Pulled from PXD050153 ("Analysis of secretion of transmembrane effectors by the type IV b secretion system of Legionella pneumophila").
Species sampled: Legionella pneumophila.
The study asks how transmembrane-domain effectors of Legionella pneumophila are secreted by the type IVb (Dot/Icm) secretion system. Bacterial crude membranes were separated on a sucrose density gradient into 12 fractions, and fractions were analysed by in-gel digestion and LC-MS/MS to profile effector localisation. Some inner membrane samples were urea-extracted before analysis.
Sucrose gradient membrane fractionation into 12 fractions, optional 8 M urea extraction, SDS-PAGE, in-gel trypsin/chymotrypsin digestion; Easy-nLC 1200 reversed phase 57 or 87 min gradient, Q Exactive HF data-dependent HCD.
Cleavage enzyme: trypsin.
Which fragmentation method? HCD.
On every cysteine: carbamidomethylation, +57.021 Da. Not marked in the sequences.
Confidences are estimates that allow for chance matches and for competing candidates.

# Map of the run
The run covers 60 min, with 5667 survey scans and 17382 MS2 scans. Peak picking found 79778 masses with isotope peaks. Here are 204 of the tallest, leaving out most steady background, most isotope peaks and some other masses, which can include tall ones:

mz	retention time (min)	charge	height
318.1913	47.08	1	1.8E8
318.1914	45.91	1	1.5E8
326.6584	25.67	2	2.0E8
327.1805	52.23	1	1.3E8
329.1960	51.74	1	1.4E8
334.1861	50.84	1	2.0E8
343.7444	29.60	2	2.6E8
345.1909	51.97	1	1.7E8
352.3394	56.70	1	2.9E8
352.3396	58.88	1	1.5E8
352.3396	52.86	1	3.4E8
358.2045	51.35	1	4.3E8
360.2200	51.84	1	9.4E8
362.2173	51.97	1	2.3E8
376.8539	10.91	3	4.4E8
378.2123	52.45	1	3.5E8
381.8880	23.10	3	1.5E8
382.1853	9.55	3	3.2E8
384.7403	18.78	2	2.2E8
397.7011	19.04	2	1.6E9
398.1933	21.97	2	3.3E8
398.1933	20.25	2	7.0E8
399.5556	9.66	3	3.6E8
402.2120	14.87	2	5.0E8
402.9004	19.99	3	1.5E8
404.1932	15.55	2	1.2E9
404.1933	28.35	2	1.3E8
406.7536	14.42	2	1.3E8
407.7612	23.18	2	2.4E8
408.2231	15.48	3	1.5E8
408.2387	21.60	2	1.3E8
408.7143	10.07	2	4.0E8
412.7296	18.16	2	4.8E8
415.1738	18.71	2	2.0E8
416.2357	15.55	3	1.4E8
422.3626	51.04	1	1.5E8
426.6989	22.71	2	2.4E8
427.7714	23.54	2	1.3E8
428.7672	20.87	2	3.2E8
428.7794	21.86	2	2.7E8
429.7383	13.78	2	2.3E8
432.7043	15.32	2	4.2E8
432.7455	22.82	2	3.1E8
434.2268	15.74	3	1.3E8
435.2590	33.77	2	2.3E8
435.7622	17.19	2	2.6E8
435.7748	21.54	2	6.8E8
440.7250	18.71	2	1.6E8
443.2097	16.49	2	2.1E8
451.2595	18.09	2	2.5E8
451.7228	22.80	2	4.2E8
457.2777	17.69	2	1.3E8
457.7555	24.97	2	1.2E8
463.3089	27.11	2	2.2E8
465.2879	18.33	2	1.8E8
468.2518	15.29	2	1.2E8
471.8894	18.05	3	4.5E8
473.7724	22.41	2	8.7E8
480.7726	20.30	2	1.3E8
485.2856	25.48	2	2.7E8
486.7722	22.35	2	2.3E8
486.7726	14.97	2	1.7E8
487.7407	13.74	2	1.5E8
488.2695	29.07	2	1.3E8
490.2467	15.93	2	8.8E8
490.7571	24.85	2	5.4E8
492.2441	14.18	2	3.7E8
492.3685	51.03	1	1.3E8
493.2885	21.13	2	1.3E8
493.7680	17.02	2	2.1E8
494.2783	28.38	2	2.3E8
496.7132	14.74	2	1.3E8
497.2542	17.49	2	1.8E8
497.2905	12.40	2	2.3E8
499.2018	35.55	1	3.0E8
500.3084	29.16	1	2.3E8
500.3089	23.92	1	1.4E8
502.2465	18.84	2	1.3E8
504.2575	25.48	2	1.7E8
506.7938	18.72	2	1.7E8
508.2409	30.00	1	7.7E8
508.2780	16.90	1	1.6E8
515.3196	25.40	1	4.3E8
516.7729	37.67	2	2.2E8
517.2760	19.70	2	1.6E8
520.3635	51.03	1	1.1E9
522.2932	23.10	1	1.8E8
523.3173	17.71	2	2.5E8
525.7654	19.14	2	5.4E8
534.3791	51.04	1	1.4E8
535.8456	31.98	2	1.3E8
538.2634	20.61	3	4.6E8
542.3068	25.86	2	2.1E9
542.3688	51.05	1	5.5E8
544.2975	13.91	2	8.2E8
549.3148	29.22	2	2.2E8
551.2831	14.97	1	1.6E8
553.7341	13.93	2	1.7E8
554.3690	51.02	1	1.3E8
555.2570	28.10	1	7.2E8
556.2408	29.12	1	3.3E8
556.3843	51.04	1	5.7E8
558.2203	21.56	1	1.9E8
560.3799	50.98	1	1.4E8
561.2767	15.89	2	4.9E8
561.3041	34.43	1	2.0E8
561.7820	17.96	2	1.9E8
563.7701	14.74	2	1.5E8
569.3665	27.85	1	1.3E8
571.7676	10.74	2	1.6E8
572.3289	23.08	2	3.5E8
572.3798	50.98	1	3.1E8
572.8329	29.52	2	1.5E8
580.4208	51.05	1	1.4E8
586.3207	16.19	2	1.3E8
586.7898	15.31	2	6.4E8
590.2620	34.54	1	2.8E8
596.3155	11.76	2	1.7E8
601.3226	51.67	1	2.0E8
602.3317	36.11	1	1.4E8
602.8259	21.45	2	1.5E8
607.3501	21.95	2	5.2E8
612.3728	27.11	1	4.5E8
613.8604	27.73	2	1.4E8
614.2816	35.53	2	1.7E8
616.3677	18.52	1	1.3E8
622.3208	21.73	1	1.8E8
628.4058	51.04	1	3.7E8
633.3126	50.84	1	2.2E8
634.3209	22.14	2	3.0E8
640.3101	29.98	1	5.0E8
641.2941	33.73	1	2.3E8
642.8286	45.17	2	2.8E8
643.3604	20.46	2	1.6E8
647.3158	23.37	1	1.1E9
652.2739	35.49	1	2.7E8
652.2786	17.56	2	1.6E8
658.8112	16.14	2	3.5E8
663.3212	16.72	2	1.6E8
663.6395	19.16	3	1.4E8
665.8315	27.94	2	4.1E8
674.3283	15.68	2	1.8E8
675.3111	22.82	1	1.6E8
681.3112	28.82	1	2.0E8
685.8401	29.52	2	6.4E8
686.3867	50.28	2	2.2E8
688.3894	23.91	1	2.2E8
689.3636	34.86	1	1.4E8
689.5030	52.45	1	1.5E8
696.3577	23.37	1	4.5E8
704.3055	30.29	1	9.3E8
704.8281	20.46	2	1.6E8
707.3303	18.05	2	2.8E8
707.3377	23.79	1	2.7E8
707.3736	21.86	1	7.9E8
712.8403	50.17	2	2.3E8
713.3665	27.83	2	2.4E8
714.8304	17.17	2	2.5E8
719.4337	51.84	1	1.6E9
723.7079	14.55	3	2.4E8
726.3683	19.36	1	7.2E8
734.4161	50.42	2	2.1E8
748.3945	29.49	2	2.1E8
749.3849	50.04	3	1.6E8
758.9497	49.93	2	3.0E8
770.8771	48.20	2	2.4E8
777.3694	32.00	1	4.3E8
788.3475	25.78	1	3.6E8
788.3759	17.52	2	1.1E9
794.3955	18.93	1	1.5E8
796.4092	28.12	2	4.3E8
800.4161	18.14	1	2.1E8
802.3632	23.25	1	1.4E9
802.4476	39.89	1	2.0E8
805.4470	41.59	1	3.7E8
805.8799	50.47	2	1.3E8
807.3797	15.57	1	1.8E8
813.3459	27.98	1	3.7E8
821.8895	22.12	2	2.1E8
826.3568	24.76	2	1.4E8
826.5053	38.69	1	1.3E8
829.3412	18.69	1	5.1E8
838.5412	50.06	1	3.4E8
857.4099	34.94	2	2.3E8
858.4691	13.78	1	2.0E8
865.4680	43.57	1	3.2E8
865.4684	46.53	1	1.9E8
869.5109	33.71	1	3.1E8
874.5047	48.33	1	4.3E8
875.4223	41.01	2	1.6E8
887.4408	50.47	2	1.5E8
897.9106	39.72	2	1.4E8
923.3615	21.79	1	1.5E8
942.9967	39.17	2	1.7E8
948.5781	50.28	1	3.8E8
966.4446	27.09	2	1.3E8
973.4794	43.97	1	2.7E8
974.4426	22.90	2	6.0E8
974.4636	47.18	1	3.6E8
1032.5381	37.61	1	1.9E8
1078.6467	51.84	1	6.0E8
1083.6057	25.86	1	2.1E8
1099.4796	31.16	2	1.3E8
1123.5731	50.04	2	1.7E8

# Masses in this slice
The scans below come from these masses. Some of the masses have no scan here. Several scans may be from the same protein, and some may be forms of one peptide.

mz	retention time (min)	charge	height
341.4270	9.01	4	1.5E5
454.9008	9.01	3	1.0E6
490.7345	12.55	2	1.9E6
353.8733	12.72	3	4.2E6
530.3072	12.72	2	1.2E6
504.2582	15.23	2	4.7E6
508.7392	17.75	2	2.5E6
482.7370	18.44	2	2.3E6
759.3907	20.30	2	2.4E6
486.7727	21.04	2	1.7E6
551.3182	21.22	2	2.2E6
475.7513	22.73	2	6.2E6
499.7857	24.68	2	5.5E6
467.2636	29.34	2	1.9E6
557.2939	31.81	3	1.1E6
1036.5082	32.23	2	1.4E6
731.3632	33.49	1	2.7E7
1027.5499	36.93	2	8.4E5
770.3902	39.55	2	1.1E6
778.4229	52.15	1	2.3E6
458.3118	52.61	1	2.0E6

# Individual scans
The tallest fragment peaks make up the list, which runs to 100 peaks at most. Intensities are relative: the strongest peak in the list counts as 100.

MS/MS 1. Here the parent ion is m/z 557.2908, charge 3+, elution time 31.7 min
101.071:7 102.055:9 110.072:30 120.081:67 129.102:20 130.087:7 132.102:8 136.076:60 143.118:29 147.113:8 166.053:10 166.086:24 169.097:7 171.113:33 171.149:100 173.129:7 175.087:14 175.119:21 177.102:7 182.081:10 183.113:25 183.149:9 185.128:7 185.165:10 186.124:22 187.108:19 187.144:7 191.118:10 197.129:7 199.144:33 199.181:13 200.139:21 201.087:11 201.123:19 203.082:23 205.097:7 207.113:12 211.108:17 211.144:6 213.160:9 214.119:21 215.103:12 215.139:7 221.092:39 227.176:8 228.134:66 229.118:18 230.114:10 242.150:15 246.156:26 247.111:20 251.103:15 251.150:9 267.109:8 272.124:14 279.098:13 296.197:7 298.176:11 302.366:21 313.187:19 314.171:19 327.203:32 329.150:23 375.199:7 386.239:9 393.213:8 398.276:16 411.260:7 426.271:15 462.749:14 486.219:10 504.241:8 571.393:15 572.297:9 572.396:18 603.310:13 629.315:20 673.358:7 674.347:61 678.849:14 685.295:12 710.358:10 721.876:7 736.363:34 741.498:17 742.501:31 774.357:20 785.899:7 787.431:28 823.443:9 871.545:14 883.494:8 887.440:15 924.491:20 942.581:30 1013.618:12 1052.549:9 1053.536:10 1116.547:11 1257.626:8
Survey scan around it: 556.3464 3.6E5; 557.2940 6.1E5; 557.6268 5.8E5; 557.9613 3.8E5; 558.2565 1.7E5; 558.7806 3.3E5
Interpreted peaks:
Q immonium	101.071
H immonium	110.072
y1	175.119
a2	200.139
b2-NH3	211.108
b2	228.134
y4	572.297
y6-CH4SO	710.358
y12 2+	721.876
y6	774.357
y7-CH4SO	823.443
y7	887.440
y9-CH4SO	1052.549
y9	1116.547
ID: LNLNVTQLSDHIM[Oxidation]R
Assignment confidence: toss-up
Source protein: Microtubule-binding protein (JBJ86_07520, A0AAN5PFR1), if the peptide is right

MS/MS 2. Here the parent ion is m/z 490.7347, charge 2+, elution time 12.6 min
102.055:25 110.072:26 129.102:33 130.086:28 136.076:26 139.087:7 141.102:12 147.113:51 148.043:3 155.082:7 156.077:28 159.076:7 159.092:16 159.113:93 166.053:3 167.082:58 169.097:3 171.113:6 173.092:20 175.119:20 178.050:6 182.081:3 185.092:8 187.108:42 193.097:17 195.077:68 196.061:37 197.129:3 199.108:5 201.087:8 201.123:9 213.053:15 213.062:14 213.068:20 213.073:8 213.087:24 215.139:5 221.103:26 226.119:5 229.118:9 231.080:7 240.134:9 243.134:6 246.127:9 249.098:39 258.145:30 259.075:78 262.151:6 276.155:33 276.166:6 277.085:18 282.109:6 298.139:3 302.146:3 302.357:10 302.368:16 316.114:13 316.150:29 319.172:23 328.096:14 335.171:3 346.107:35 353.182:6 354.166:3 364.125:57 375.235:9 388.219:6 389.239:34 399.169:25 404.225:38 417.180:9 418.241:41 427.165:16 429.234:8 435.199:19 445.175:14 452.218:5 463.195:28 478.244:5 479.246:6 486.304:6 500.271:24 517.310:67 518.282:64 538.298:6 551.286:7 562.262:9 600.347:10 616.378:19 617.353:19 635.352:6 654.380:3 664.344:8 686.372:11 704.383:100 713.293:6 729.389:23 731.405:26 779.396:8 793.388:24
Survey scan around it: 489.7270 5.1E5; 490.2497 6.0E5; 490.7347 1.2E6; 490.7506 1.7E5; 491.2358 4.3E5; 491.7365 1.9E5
Interpreted peaks:
a1	102.055
y1-H2O	129.102
y1-NH3	130.086
y1	147.113
b2-CH4SO	213.087
y2-H2O	258.145
b2-H2O	259.075
y2	276.155
b2	277.085
internal-SVE-H2O	298.139
internal-SVE	316.150
b3-H2O	346.107
y3	389.239
internal-SVEI	429.234
b4-H2O	445.175
y4-H2O	500.271
y4	518.282
y5	617.353
y6-H2O	686.372
y6	704.383
ID: EM[Oxidation]SVEIEK
Assignment confidence: near certain
Source protein: Microtubule-binding protein (JBJ86_07520, A0AAN5PFR1)

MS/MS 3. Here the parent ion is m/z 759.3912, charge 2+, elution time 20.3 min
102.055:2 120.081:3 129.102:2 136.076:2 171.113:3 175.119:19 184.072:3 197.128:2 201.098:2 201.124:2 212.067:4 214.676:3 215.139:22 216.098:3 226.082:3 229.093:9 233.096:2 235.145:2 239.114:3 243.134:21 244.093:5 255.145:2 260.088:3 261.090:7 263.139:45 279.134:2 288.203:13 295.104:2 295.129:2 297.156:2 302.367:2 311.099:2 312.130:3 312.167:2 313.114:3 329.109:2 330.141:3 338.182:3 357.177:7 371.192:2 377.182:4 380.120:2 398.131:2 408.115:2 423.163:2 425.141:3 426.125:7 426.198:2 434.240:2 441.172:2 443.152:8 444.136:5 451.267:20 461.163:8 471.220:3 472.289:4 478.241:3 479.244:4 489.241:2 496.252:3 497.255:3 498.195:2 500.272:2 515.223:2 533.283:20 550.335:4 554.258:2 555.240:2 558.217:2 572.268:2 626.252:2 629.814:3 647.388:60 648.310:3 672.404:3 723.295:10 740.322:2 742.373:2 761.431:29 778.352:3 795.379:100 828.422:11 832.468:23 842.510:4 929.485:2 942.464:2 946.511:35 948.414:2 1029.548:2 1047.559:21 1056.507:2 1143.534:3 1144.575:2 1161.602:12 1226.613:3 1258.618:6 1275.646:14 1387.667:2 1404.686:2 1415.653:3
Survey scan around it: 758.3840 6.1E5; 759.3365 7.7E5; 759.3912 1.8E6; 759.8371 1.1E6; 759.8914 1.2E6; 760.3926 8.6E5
Interpreted peaks:
E immonium	102.055
Y immonium	136.076
y1	175.119
internal-PV	197.128
internal-NN-CO	201.098
a2	215.139
internal-NT	216.098
internal-EN-H2O	226.082
internal-NN	229.093
internal-VY-CO	235.145
b2	243.134
internal-EN	244.093
internal-VY	263.139
y2	288.203
internal-NNT-H2O	312.130
internal-NNT	330.141
b3	357.177
y3-NH3	434.240
y3	451.267
b4	471.220
y4	550.335
b5-H2O	554.258
b5-NH3	555.240
b5	572.268
y11-NH3 2+	629.814
y5	647.388
b7-NH3	740.322
y6	761.431
y7	832.468
y8-NH3	929.485
y8	946.511
y9-H2O	1029.548
y9	1047.559
y10-NH3	1144.575
y10	1161.602
y11-NH3	1258.618
y11	1275.646
y12-NH3	1387.667
y12	1404.686
ID: IENNTNANPVYIR
Assignment confidence: near certain
Source protein: Hypothetical BNR/Asp box repeat protein (lpg2939, Q5ZRE3)

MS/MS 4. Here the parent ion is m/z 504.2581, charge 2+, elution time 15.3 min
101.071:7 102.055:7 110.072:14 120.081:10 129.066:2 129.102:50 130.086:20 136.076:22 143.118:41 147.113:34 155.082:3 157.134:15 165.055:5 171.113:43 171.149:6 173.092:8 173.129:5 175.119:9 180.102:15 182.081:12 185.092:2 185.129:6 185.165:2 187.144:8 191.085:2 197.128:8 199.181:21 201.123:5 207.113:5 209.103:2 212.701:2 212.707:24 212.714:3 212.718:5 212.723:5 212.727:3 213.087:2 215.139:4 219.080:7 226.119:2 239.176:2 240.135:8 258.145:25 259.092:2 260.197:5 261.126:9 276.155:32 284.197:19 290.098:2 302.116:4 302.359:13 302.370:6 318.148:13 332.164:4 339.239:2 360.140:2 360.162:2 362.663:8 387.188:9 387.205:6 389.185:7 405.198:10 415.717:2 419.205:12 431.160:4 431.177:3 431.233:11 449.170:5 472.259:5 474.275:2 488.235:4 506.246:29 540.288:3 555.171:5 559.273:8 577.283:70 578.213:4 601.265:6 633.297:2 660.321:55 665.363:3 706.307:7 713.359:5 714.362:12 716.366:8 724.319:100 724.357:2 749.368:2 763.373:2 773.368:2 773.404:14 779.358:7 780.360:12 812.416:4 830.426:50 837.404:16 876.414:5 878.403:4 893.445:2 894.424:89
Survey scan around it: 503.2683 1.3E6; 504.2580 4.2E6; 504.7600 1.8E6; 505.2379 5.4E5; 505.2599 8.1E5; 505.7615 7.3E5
Interpreted peaks:
E immonium	102.055
y1-H2O	129.102
y1-NH3	130.086
a2	143.118
y1	147.113
internal-AT-H2O	155.082
b2	171.113
internal-AT	173.092
internal-M[Oxidation]A-CO	191.085
internal-M[Oxidation]A	219.080
y2-H2O	258.145
internal-EE	259.092
internal-IM[Oxidation]	261.126
y2	276.155
b3	284.197
internal-GIM[Oxidation]	318.148
internal-IM[Oxidation]A	332.164
internal-TEE	360.140
y6 2+	362.663
y3-H2O	387.188
y7-CH4SO 2+	387.205
internal-GIM[Oxidation]A	389.185
y3	405.198
y7 2+	419.205
internal-ATEE	431.177
b4	431.233
internal-M[Oxidation]ATE	449.170
parent-CH4SO 2+	472.259
y4-H2O	488.235
y4	506.246
y5-H2O	559.273
y5	577.283
y6-CH4SO	660.321
y6-H2O	706.307
y6	724.319
y7-CH4SO	773.404
y8-CH4SO	830.426
y7	837.404
y8-H2O	876.414
y8	894.424
ID: LGIM[Oxidation]ATEEK
Assignment confidence: near certain
Source protein: Microtubule-binding protein (JBJ86_07520, A0AAN5PFR1)

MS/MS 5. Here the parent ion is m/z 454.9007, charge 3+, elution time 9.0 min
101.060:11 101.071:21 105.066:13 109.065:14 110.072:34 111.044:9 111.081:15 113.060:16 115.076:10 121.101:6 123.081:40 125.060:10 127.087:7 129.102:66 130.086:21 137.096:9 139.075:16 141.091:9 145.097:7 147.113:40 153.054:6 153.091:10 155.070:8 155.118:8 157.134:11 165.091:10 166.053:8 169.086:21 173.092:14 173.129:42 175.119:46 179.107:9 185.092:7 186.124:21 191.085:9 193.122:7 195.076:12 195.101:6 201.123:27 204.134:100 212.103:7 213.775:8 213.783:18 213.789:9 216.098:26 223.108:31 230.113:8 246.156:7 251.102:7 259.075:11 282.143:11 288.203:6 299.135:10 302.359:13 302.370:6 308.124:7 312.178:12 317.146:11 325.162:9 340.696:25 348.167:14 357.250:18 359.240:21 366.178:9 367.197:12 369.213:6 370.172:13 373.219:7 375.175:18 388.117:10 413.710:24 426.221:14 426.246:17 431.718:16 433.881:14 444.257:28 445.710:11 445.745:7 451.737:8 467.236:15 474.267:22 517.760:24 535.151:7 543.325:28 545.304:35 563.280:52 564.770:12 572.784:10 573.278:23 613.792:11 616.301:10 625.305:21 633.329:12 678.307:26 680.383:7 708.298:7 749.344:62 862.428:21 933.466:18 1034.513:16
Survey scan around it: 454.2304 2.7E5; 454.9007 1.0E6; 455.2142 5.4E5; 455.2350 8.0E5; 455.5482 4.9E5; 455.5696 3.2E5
Interpreted peaks:
Q immonium	101.071
H immonium	110.072
a2	173.129
y1	175.119
b2	201.123
y4 2+	282.143
internal-SQT-H2O	299.135
y2	312.178
internal-SQT	317.146
y6 2+	375.175
y3	426.221
y7 2+	431.718
y8 2+	467.236
y9 2+	517.760
y4	563.280
y10-H2O 2+	572.784
y10-NH3 2+	573.278
y11-H2O 2+	616.301
y11 2+	625.305
y5	678.307
y6	749.344
y7	862.428
y8	933.466
y9	1034.513
ID: LSQTAIADHNHR
Assignment confidence: near certain
Source protein: Microtubule-binding protein (JBJ86_07520, A0AAN5PFR1)
Apparently also in the isolation window: QVHVAPTR [z=2] - y3 373.219, y4 444.257, y5 543.325, y6 680.383

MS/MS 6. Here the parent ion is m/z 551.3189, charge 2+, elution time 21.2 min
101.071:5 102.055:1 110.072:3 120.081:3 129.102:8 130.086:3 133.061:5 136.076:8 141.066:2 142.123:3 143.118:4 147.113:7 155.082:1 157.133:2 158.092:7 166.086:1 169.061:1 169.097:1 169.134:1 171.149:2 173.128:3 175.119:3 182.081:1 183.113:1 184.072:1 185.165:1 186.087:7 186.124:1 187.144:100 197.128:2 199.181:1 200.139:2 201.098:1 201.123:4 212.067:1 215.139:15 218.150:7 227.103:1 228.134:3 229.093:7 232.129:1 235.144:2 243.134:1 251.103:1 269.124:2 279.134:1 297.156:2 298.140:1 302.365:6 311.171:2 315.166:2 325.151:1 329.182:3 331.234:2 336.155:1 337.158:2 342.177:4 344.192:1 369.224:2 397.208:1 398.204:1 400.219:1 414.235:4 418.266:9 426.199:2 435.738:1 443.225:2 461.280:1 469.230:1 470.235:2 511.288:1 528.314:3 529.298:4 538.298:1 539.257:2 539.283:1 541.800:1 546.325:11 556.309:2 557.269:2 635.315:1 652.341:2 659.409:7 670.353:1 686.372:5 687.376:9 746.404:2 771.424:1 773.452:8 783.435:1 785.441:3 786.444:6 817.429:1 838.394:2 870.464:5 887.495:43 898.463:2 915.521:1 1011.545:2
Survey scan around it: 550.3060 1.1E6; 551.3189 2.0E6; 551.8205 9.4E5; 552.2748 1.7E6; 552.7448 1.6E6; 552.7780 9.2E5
Interpreted peaks:
Q immonium	101.071
y1-H2O	129.102
y1-NH3	130.086
y1	147.113
a2	187.144
b2-H2O	197.128
y2-H2O	200.139
internal-NN-CO	201.098
y2-NH3	201.123
b2	215.139
y2	218.150
internal-IN	228.134
internal-NN	229.093
b3-H2O	311.171
b3	329.182
y3	331.234
internal-INN	342.177
internal-QSLA	400.219
y4	418.266
b4-NH3	426.199
y8-NH3 2+	435.738
b4	443.225
internal-NNIQ	470.235
y5-H2O	528.314
y5-NH3	529.298
b5-H2O	538.298
b5-NH3	539.283
y5	546.325
b5	556.309
y6	659.409
y7	773.452
y8-NH3	870.464
y8	887.495
ID: TINNIQSLAK
Assignment confidence: near certain
Source protein: TolC family protein (I8Y58_001937, A0AAN5KRS7)

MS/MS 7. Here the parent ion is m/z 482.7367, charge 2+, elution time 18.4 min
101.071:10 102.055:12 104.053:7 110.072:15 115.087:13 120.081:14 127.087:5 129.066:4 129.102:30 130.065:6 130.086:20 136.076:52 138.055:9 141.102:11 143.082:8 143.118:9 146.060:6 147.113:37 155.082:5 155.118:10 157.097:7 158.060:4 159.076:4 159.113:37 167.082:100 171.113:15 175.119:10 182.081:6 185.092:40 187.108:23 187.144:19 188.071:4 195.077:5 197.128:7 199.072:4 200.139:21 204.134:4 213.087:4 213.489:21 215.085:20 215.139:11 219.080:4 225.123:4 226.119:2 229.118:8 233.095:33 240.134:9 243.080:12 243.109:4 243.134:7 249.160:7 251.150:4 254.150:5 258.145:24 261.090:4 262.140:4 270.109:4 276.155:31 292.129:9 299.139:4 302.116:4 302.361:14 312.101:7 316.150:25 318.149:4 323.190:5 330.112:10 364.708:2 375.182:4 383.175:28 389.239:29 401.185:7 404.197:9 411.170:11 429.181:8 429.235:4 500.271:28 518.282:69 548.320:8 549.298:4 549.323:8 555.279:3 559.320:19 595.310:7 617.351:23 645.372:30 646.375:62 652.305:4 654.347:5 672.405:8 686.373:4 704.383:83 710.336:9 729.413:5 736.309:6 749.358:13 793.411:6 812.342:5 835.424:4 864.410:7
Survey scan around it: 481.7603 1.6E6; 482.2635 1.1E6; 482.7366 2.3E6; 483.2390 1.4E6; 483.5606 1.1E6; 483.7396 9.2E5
Relative to scan 2, the neutral mass is about 16.00 Da lighter. Shared peaks include scan 2's y1, y2, y3, y4, y5 and y6. Shifted by that mass: that scan's b2 to 261.090.
Interpreted peaks:
a1	102.055
M immonium	104.053
y1-H2O	129.102
y1-NH3	130.086
y1	147.113
a2	233.095
b2-H2O	243.080
y2-H2O	258.145
b2	261.090
y2	276.155
internal-SVE	316.150
internal-MSV	318.149
b3-H2O	330.112
y3	389.239
b4-H2O	429.181
internal-SVEI	429.235
y4-H2O	500.271
y4	518.282
y5	617.351
y6-H2O	686.373
y6	704.383
y7	835.424
ID: EMSVEIEK
Assignment confidence: near certain
Source protein: Microtubule-binding protein (JBJ86_07520, A0AAN5PFR1)

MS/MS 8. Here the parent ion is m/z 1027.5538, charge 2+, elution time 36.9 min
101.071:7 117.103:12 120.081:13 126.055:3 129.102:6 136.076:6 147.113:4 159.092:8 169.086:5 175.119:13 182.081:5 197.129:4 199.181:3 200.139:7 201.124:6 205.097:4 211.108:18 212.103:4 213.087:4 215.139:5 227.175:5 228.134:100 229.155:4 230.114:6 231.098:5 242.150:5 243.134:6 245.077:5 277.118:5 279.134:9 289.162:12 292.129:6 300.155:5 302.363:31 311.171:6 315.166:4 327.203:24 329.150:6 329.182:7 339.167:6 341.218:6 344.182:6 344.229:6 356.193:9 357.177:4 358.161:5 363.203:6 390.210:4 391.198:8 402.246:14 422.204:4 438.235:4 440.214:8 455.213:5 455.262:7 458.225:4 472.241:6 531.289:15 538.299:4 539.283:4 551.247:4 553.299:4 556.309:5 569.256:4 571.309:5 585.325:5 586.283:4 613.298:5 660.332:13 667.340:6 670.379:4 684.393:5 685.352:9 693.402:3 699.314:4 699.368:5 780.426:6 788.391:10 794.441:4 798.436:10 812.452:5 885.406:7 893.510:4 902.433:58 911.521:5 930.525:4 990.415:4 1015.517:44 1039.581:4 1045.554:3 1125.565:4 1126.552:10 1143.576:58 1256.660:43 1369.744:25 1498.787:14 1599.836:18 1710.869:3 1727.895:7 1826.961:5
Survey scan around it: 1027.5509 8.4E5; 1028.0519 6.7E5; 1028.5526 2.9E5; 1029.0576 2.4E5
Interpreted peaks:
Q immonium	101.071
y1	175.119
internal-LL-CO	199.181
a2	200.139
b2-NH3	211.108
internal-QT-H2O	212.103
internal-TE-H2O	213.087
internal-EL-CO	215.139
internal-LL	227.175
b2	228.134
internal-QT	230.114
internal-TE	231.098
internal-LQ	242.150
internal-EL	243.134
y2	289.162
internal-VQT-H2O	311.171
b3	327.203
internal-VQT	329.182
internal-ELN-H2O	339.167
internal-TEL	344.182
internal-QVQ	356.193
internal-ELN	357.177
y3	402.246
b4-NH3	438.235
b4	455.262
internal-VQTE	458.225
internal-QTEL	472.241
y4	531.289
b5-H2O	538.299
b5-NH3	539.283
b5	556.309
y5	660.332
b6-H2O	667.340
b6	685.352
b7-H2O	780.426
y6	788.391
b7	798.436
y7-NH3	885.406
b8-H2O	893.510
y7	902.433
b8	911.521
y8	1015.517
b9	1039.581
y9-H2O	1125.565
y9-NH3	1126.552
y9	1143.576
y10	1256.660
y11	1369.744
y12	1498.787
y13	1599.836
y14-NH3	1710.869
y14	1727.895
y15	1826.961
ID: VQVQTELLQINQEELNR
Assignment confidence: near certain
Source protein: Microtubule-binding protein (JBJ86_07520, A0AAN5PFR1)

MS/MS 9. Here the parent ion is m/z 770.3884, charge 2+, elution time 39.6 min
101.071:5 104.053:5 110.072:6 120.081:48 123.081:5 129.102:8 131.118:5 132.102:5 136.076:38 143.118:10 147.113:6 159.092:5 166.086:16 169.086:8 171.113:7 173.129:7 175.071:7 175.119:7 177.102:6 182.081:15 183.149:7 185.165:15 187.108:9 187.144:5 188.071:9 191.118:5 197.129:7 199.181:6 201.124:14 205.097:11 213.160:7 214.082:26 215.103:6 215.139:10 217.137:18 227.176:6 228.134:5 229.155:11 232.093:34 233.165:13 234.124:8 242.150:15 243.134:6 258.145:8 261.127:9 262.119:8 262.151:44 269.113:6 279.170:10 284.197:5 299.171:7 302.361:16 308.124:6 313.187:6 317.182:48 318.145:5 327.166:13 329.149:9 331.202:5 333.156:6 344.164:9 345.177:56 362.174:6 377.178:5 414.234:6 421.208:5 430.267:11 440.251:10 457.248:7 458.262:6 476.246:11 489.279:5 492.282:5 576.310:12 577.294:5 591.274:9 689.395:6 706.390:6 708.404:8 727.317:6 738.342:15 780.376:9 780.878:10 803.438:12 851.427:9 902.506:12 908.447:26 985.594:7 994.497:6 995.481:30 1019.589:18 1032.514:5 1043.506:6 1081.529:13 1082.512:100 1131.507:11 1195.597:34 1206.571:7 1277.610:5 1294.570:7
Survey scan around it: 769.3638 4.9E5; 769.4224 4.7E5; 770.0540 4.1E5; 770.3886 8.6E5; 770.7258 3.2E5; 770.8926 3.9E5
Interpreted peaks: -
ID: unknown

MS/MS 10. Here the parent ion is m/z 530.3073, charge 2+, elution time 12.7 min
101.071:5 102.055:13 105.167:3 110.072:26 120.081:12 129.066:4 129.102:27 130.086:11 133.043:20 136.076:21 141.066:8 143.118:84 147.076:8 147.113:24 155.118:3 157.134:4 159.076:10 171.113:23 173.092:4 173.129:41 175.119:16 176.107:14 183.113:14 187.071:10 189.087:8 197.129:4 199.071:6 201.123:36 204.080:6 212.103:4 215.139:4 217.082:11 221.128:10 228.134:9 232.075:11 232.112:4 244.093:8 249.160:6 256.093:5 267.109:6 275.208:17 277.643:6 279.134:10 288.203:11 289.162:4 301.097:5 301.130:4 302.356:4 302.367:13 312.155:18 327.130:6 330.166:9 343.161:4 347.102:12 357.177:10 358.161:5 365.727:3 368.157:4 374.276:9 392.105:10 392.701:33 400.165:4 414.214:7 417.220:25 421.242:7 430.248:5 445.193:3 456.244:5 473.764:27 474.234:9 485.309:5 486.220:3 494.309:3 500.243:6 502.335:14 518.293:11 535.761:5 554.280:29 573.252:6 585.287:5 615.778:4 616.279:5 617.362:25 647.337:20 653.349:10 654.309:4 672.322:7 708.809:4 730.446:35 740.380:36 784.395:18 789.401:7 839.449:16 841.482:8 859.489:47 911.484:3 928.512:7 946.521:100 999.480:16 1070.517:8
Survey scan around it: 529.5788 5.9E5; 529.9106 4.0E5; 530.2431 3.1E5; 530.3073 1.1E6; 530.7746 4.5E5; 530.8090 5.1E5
Interpreted peaks:
Q immonium	101.071
E immonium	102.055
y1-H2O	129.102
y1-NH3	130.086
y1	147.113
a2	173.129
b2-H2O	183.113
b2	201.123
y2	275.208
b3-H2O	312.155
b3	330.166
internal-DQV	343.161
internal-LDQ	357.177
internal-ELD	358.161
y6 2+	365.727
y3	374.276
y7-H2O 2+	421.242
y7 2+	430.248
internal-SELD	445.193
internal-LDQV	456.244
y8 2+	473.764
y4-NH3	485.309
internal-ELDQ	486.220
y4	502.335
y5	617.362
y6	730.446
y7-H2O	841.482
y7	859.489
y8-H2O	928.512
y8	946.521
ID: ISELDQVKK
Assignment confidence: near certain
Source protein: Microtubule-binding protein (JBJ86_07520, A0AAN5PFR1)

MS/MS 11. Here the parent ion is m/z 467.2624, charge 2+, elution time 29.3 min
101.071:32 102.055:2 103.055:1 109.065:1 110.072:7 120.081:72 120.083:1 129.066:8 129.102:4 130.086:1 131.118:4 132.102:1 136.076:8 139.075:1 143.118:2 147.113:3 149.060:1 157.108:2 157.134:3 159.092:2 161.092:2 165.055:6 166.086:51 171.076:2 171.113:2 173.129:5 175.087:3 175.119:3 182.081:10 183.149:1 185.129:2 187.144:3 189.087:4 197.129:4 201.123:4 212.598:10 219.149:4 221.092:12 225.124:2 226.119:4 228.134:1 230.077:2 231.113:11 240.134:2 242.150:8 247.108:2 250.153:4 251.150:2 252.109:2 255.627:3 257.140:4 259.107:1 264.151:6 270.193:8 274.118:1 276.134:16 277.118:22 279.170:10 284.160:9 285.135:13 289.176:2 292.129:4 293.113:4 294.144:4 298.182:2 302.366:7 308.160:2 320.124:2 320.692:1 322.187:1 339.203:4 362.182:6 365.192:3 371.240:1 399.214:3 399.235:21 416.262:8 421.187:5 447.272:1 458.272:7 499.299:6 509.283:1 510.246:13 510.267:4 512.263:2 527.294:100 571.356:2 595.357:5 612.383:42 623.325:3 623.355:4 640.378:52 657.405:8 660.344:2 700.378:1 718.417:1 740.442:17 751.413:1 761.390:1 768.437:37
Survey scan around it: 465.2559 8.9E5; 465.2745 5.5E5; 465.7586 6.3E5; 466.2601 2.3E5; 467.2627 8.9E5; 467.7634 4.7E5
Interpreted peaks:
Q immonium	101.071
E immonium	102.055
F immonium	120.081
y1	166.086
internal-QL	242.150
b4 2+	264.151
b2	270.193
y2-H2O	276.134
y2-NH3	277.118
y2	294.144
b5 2+	320.692
a3	371.240
b3	399.235
a4	499.299
b4-H2O	509.283
b4-NH3	510.267
b4	527.294
a5	612.383
b5-NH3	623.355
b5	640.378
a6	740.442
b6-NH3	751.413
b6	768.437
ID: RLEQLQF
Assignment confidence: very likely
Source protein: Microtubule-binding protein (JBJ86_07520, A0AAN5PFR1)

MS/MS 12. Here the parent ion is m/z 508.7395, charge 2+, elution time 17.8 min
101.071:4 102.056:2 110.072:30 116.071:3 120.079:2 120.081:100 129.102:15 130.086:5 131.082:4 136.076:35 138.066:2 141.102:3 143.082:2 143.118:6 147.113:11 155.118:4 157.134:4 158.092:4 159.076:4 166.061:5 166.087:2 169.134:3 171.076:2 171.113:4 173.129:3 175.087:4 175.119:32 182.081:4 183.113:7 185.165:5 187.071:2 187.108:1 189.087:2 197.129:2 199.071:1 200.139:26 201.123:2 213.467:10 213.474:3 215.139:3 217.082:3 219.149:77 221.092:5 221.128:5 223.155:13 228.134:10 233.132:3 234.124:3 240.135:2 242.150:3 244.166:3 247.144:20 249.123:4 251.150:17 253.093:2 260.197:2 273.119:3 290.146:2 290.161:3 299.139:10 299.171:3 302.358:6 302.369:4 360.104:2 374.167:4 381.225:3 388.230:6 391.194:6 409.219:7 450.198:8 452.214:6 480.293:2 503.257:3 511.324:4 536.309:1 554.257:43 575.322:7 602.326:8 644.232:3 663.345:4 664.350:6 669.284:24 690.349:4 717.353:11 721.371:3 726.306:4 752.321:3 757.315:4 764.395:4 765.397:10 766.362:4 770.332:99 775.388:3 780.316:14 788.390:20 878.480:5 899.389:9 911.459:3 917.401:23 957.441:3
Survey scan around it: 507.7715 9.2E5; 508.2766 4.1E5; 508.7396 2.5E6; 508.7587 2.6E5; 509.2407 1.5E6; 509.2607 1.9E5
Interpreted peaks:
F immonium	120.081
Y immonium	136.076
y1-NH3	158.092
y1	175.119
internal-TD-CO	189.087
internal-TD-H2O	199.071
internal-TD	217.082
a2	219.149
internal-FT-CO	221.128
b2	247.144
internal-FT	249.123
y2-NH3	273.119
y2	290.146
y3-NH3	374.167
y3	391.194
y7-H2O 2+	450.198
y4	554.257
y5	669.284
y6-H2O	752.321
y6	770.332
y7-H2O	899.389
y7	917.401
ID: VFTDYTDR
Assignment confidence: near certain
Source protein: M20/M25/M40 family metallo-hydrolase (JBJ86_04230, A0AAN5PGI4)

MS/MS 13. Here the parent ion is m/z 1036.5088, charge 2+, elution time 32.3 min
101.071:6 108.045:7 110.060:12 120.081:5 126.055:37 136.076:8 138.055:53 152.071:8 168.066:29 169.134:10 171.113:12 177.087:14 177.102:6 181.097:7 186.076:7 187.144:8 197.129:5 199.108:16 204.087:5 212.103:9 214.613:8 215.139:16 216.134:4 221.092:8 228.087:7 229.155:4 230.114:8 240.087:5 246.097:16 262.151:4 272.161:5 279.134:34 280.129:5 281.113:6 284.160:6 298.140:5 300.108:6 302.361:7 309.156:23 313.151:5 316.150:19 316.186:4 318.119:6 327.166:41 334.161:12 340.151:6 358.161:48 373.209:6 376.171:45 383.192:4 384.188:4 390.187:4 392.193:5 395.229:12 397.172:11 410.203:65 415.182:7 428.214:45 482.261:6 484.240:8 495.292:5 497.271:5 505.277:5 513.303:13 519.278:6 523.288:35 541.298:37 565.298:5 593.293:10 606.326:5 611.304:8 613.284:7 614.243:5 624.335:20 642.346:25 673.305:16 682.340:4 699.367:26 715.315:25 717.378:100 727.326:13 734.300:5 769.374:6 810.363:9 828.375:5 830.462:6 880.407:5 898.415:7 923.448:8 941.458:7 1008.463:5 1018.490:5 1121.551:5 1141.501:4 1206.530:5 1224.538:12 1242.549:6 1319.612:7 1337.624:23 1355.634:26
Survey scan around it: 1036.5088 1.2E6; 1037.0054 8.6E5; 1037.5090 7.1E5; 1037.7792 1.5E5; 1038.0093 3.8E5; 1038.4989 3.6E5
Interpreted peaks:
Q immonium	101.071
y2	177.087
y3-H2O	272.161
internal-PVS	284.160
internal-PTQ-H2O	309.156
internal-TLT	316.186
internal-PTQ	327.166
y4-H2O	373.209
internal-SPTP	383.192
internal-PTPV	395.229
b4-H2O	397.172
b4	415.182
internal-PTQT	428.214
internal-PTPVS	482.261
internal-PVSAE	484.240
y5	519.278
internal-PTQTL	541.298
b6-H2O	593.293
b6	611.304
internal-PVSAEE	613.284
internal-PTQTLT	642.346
y7-H2O	699.367
y7	717.378
b8	769.374
y8	830.462
b9-H2O	880.407
b9	898.415
b11	1141.501
b12-H2O	1224.538
b12	1242.549
b13-H2O	1337.624
b13	1355.634
ID: ESPTPVSAEENTIPTQTLTG
Assignment confidence: very likely
Source protein: Microtubule-binding protein (JBJ86_07520, A0AAN5PFR1)

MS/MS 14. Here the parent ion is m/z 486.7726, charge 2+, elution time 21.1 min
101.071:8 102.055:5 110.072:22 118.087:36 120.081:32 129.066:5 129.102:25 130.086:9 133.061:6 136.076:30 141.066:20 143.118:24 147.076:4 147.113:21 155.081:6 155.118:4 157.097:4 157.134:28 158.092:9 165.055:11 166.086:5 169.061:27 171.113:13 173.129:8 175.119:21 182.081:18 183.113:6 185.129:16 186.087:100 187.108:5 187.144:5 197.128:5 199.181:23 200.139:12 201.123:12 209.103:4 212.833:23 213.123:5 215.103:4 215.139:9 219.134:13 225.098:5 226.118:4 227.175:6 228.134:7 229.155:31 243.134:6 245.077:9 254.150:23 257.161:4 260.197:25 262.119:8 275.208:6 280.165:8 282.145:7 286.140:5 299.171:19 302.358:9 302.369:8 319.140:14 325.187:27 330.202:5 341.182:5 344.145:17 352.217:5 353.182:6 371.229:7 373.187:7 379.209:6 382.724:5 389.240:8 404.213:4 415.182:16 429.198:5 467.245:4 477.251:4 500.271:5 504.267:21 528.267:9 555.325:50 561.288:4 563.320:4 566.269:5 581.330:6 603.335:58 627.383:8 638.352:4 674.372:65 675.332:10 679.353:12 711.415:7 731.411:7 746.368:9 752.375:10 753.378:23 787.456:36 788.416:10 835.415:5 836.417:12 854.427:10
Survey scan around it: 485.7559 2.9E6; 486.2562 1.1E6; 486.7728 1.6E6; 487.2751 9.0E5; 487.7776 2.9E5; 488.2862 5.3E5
Interpreted peaks:
E immonium	102.055
y1-H2O	129.102
y1-NH3	130.086
y1	147.113
a2	158.092
b2-NH3	169.061
b2	186.087
y2	260.197
b3-NH3	282.145
internal-AVD	286.140
b3	299.171
internal-VDE	344.145
b4-NH3	353.182
y3-H2O	371.229
y3	389.240
internal-AVDE	415.182
y4	504.267
y5	603.335
y6	674.372
y7	787.456
ID: ANLAVDEIK
Assignment confidence: near certain
Source protein: Microtubule-binding protein (JBJ86_07520, A0AAN5PFR1)

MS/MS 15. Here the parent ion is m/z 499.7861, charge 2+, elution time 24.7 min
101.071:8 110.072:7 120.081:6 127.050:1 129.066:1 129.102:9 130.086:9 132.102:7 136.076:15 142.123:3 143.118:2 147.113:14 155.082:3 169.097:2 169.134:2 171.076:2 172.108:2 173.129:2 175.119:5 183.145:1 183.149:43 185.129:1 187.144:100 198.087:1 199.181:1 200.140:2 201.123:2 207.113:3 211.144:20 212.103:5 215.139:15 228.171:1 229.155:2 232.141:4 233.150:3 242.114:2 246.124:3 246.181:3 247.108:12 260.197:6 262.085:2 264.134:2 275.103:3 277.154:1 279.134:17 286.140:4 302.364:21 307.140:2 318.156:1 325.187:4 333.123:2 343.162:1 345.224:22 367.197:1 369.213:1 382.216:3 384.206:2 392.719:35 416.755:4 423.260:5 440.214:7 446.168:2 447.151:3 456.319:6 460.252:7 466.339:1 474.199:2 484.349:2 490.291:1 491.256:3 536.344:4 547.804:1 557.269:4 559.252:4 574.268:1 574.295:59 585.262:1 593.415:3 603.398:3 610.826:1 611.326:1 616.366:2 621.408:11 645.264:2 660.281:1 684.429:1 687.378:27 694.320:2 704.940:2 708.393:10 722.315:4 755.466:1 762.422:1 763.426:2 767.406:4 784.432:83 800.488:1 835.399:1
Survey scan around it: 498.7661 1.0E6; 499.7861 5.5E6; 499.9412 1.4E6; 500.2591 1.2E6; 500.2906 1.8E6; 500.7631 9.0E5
Interpreted peaks:
y1	175.119
internal-IP-CO	183.149
a2	187.144
internal-IP	211.144
b2	215.139
y2	232.141
y5-NH3 2+	279.134
internal-DIG	286.140
internal-PLN	325.187
internal-LND	343.162
y3	345.224
y7-NH3 2+	384.206
y7 2+	392.719
internal-PLND	440.214
y4	460.252
y5-NH3	557.269
y5	574.295
y6	687.378
y7-NH3	767.406
y7	784.432
ID: TIPLNDIGR
Assignment confidence: near certain
Source protein: TolC family protein (I8Y58_001937, A0AAN5KRS7)

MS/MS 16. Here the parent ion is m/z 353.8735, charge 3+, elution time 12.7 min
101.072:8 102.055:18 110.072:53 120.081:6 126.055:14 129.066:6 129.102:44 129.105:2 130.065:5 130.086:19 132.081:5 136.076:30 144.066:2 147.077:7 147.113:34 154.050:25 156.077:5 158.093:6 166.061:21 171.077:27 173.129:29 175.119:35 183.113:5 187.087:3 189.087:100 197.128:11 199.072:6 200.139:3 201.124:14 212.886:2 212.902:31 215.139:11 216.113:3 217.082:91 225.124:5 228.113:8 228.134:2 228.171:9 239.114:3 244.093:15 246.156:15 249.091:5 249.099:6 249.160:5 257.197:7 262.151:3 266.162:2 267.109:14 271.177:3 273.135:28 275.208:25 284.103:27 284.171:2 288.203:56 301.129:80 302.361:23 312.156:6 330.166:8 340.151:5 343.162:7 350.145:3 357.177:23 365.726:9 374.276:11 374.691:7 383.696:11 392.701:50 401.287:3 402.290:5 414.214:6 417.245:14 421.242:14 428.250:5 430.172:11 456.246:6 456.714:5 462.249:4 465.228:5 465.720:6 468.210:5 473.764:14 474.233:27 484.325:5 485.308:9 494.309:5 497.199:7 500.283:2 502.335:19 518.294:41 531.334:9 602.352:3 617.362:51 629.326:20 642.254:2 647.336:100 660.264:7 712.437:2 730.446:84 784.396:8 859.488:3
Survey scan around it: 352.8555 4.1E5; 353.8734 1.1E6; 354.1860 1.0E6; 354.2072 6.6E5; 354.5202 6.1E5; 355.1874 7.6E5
The same neutral mass as scan 10, in a different charge state and at about the same time. The peaks in common include scan 10's y2, y3, y4, y5, y6, y6 2+, y7 and y8 2+.
Interpreted peaks:
Q immonium	101.072
E immonium	102.055
y1-H2O	129.102
y1-NH3	130.086
y1	147.113
a2	173.129
b2-H2O	183.113
b2	201.124
y2-H2O	257.197
y2	275.208
b3-H2O	312.156
b3	330.166
internal-DQV	343.162
internal-LDQ	357.177
y6 2+	365.726
y3	374.276
y7-H2O 2+	421.242
internal-LDQV	456.246
y8 2+	473.764
y4-H2O	484.325
y4-NH3	485.308
y4	502.335
y5	617.362
y6-H2O	712.437
y6	730.446
y7	859.488
ID: ISELDQVKK
Assignment confidence: near certain
Source protein: Microtubule-binding protein (JBJ86_07520, A0AAN5PFR1)

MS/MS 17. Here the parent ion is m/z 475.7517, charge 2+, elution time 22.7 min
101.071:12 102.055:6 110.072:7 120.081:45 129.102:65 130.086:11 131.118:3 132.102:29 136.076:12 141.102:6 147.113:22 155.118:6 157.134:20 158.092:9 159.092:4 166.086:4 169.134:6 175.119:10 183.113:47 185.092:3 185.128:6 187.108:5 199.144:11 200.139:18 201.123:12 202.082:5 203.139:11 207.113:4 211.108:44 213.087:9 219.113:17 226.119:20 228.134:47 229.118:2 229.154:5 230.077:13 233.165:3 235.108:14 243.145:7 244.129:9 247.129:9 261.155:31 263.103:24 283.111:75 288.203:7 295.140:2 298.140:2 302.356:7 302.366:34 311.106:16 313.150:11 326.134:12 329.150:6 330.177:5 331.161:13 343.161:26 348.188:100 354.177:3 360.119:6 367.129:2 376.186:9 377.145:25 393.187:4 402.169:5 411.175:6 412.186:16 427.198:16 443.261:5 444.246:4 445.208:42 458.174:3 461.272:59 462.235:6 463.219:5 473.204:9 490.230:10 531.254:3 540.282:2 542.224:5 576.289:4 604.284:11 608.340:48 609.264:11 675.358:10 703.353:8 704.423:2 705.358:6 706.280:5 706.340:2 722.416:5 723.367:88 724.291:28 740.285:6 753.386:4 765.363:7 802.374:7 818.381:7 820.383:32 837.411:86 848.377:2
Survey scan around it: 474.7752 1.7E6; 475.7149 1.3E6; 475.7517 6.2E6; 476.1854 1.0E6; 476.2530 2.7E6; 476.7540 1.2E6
Interpreted peaks:
F immonium	120.081
y1-H2O	129.102
y1-NH3	130.086
y1	147.113
internal-LS-H2O	183.113
a2	200.139
internal-LS	201.123
internal-SN	202.082
b2-NH3	211.108
b2	228.134
internal-ND	230.077
internal-DF-CO	235.108
y2-H2O	243.145
y2-NH3	244.129
y2	261.155
internal-DF	263.103
b3-NH3	326.134
y3-H2O	330.177
y3-NH3	331.161
b3	343.161
y3	348.188
internal-DFL	376.186
internal-NDF	377.145
y4-H2O	443.261
y4-NH3	444.246
y4	461.272
a4	462.235
internal-DFLS	463.219
b4-NH3	473.204
b4	490.230
y5	608.340
y6-H2O	705.358
y6-NH3	706.340
y6	723.367
y7-NH3	820.383
y7	837.411
ID: LNDFLSNK
Assignment confidence: near certain
Source protein: Microtubule-binding protein (JBJ86_07520, A0AAN5PFR1)

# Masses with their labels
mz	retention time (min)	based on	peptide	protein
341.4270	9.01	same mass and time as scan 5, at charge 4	LSQTAIADHNHR	Microtubule-binding protein (A0AAN5PFR1)
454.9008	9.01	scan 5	LSQTAIADHNHR	Microtubule-binding protein (A0AAN5PFR1)
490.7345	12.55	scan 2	EM[Oxidation]SVEIEK	Microtubule-binding protein (A0AAN5PFR1)
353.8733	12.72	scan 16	ISELDQVKK	Microtubule-binding protein (A0AAN5PFR1)
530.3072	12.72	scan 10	ISELDQVKK	Microtubule-binding protein (A0AAN5PFR1)
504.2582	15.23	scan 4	LGIM[Oxidation]ATEEK	Microtubule-binding protein (A0AAN5PFR1)
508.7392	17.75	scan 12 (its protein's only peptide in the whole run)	VFTDYTDR	M20/M25/M40 family metallo-hydrolase (A0AAN5PGI4) (rests on one peptide)
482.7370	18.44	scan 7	EMSVEIEK	Microtubule-binding protein (A0AAN5PFR1)
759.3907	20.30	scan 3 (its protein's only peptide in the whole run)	IENNTNANPVYIR	Hypothetical BNR/Asp box repeat protein (Q5ZRE3) (rests on one peptide)
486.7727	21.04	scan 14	ANLAVDEIK	Microtubule-binding protein (A0AAN5PFR1)
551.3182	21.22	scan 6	TINNIQSLAK	TolC family protein (A0AAN5KRS7)
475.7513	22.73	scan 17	LNDFLSNK	Microtubule-binding protein (A0AAN5PFR1)
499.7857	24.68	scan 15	TIPLNDIGR	TolC family protein (A0AAN5KRS7)
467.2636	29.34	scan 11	RLEQLQF	Microtubule-binding protein (A0AAN5PFR1)
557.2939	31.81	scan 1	LNLNVTQLSDHIM[Oxidation]R (uncertain)	Microtubule-binding protein (A0AAN5PFR1), if the peptide is right
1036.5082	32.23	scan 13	ESPTPVSAEENTIPTQTLTG	Microtubule-binding protein (A0AAN5PFR1)
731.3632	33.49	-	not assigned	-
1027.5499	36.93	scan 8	VQVQTELLQINQEELNR	Microtubule-binding protein (A0AAN5PFR1)
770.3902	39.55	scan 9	not assigned	-
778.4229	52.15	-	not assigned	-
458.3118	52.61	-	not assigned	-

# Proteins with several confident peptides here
- Scans 2, 4, 5, 7, 8, 10, 11, 13, 14, 16 and 17: 9 peptides of Microtubule-binding protein (JBJ86_07520, A0AAN5PFR1). These scans cover residues 7-15, 222-238, 254-270, 285-296, 303-310, 355-361 and 377-405 of its 405 residues. Scan 1 may belong here too.
- Scans 6 and 15: 2 peptides of TolC family protein (I8Y58_001937, A0AAN5KRS7). These scans cover residues 413-421 and 453-462 of its 542 residues.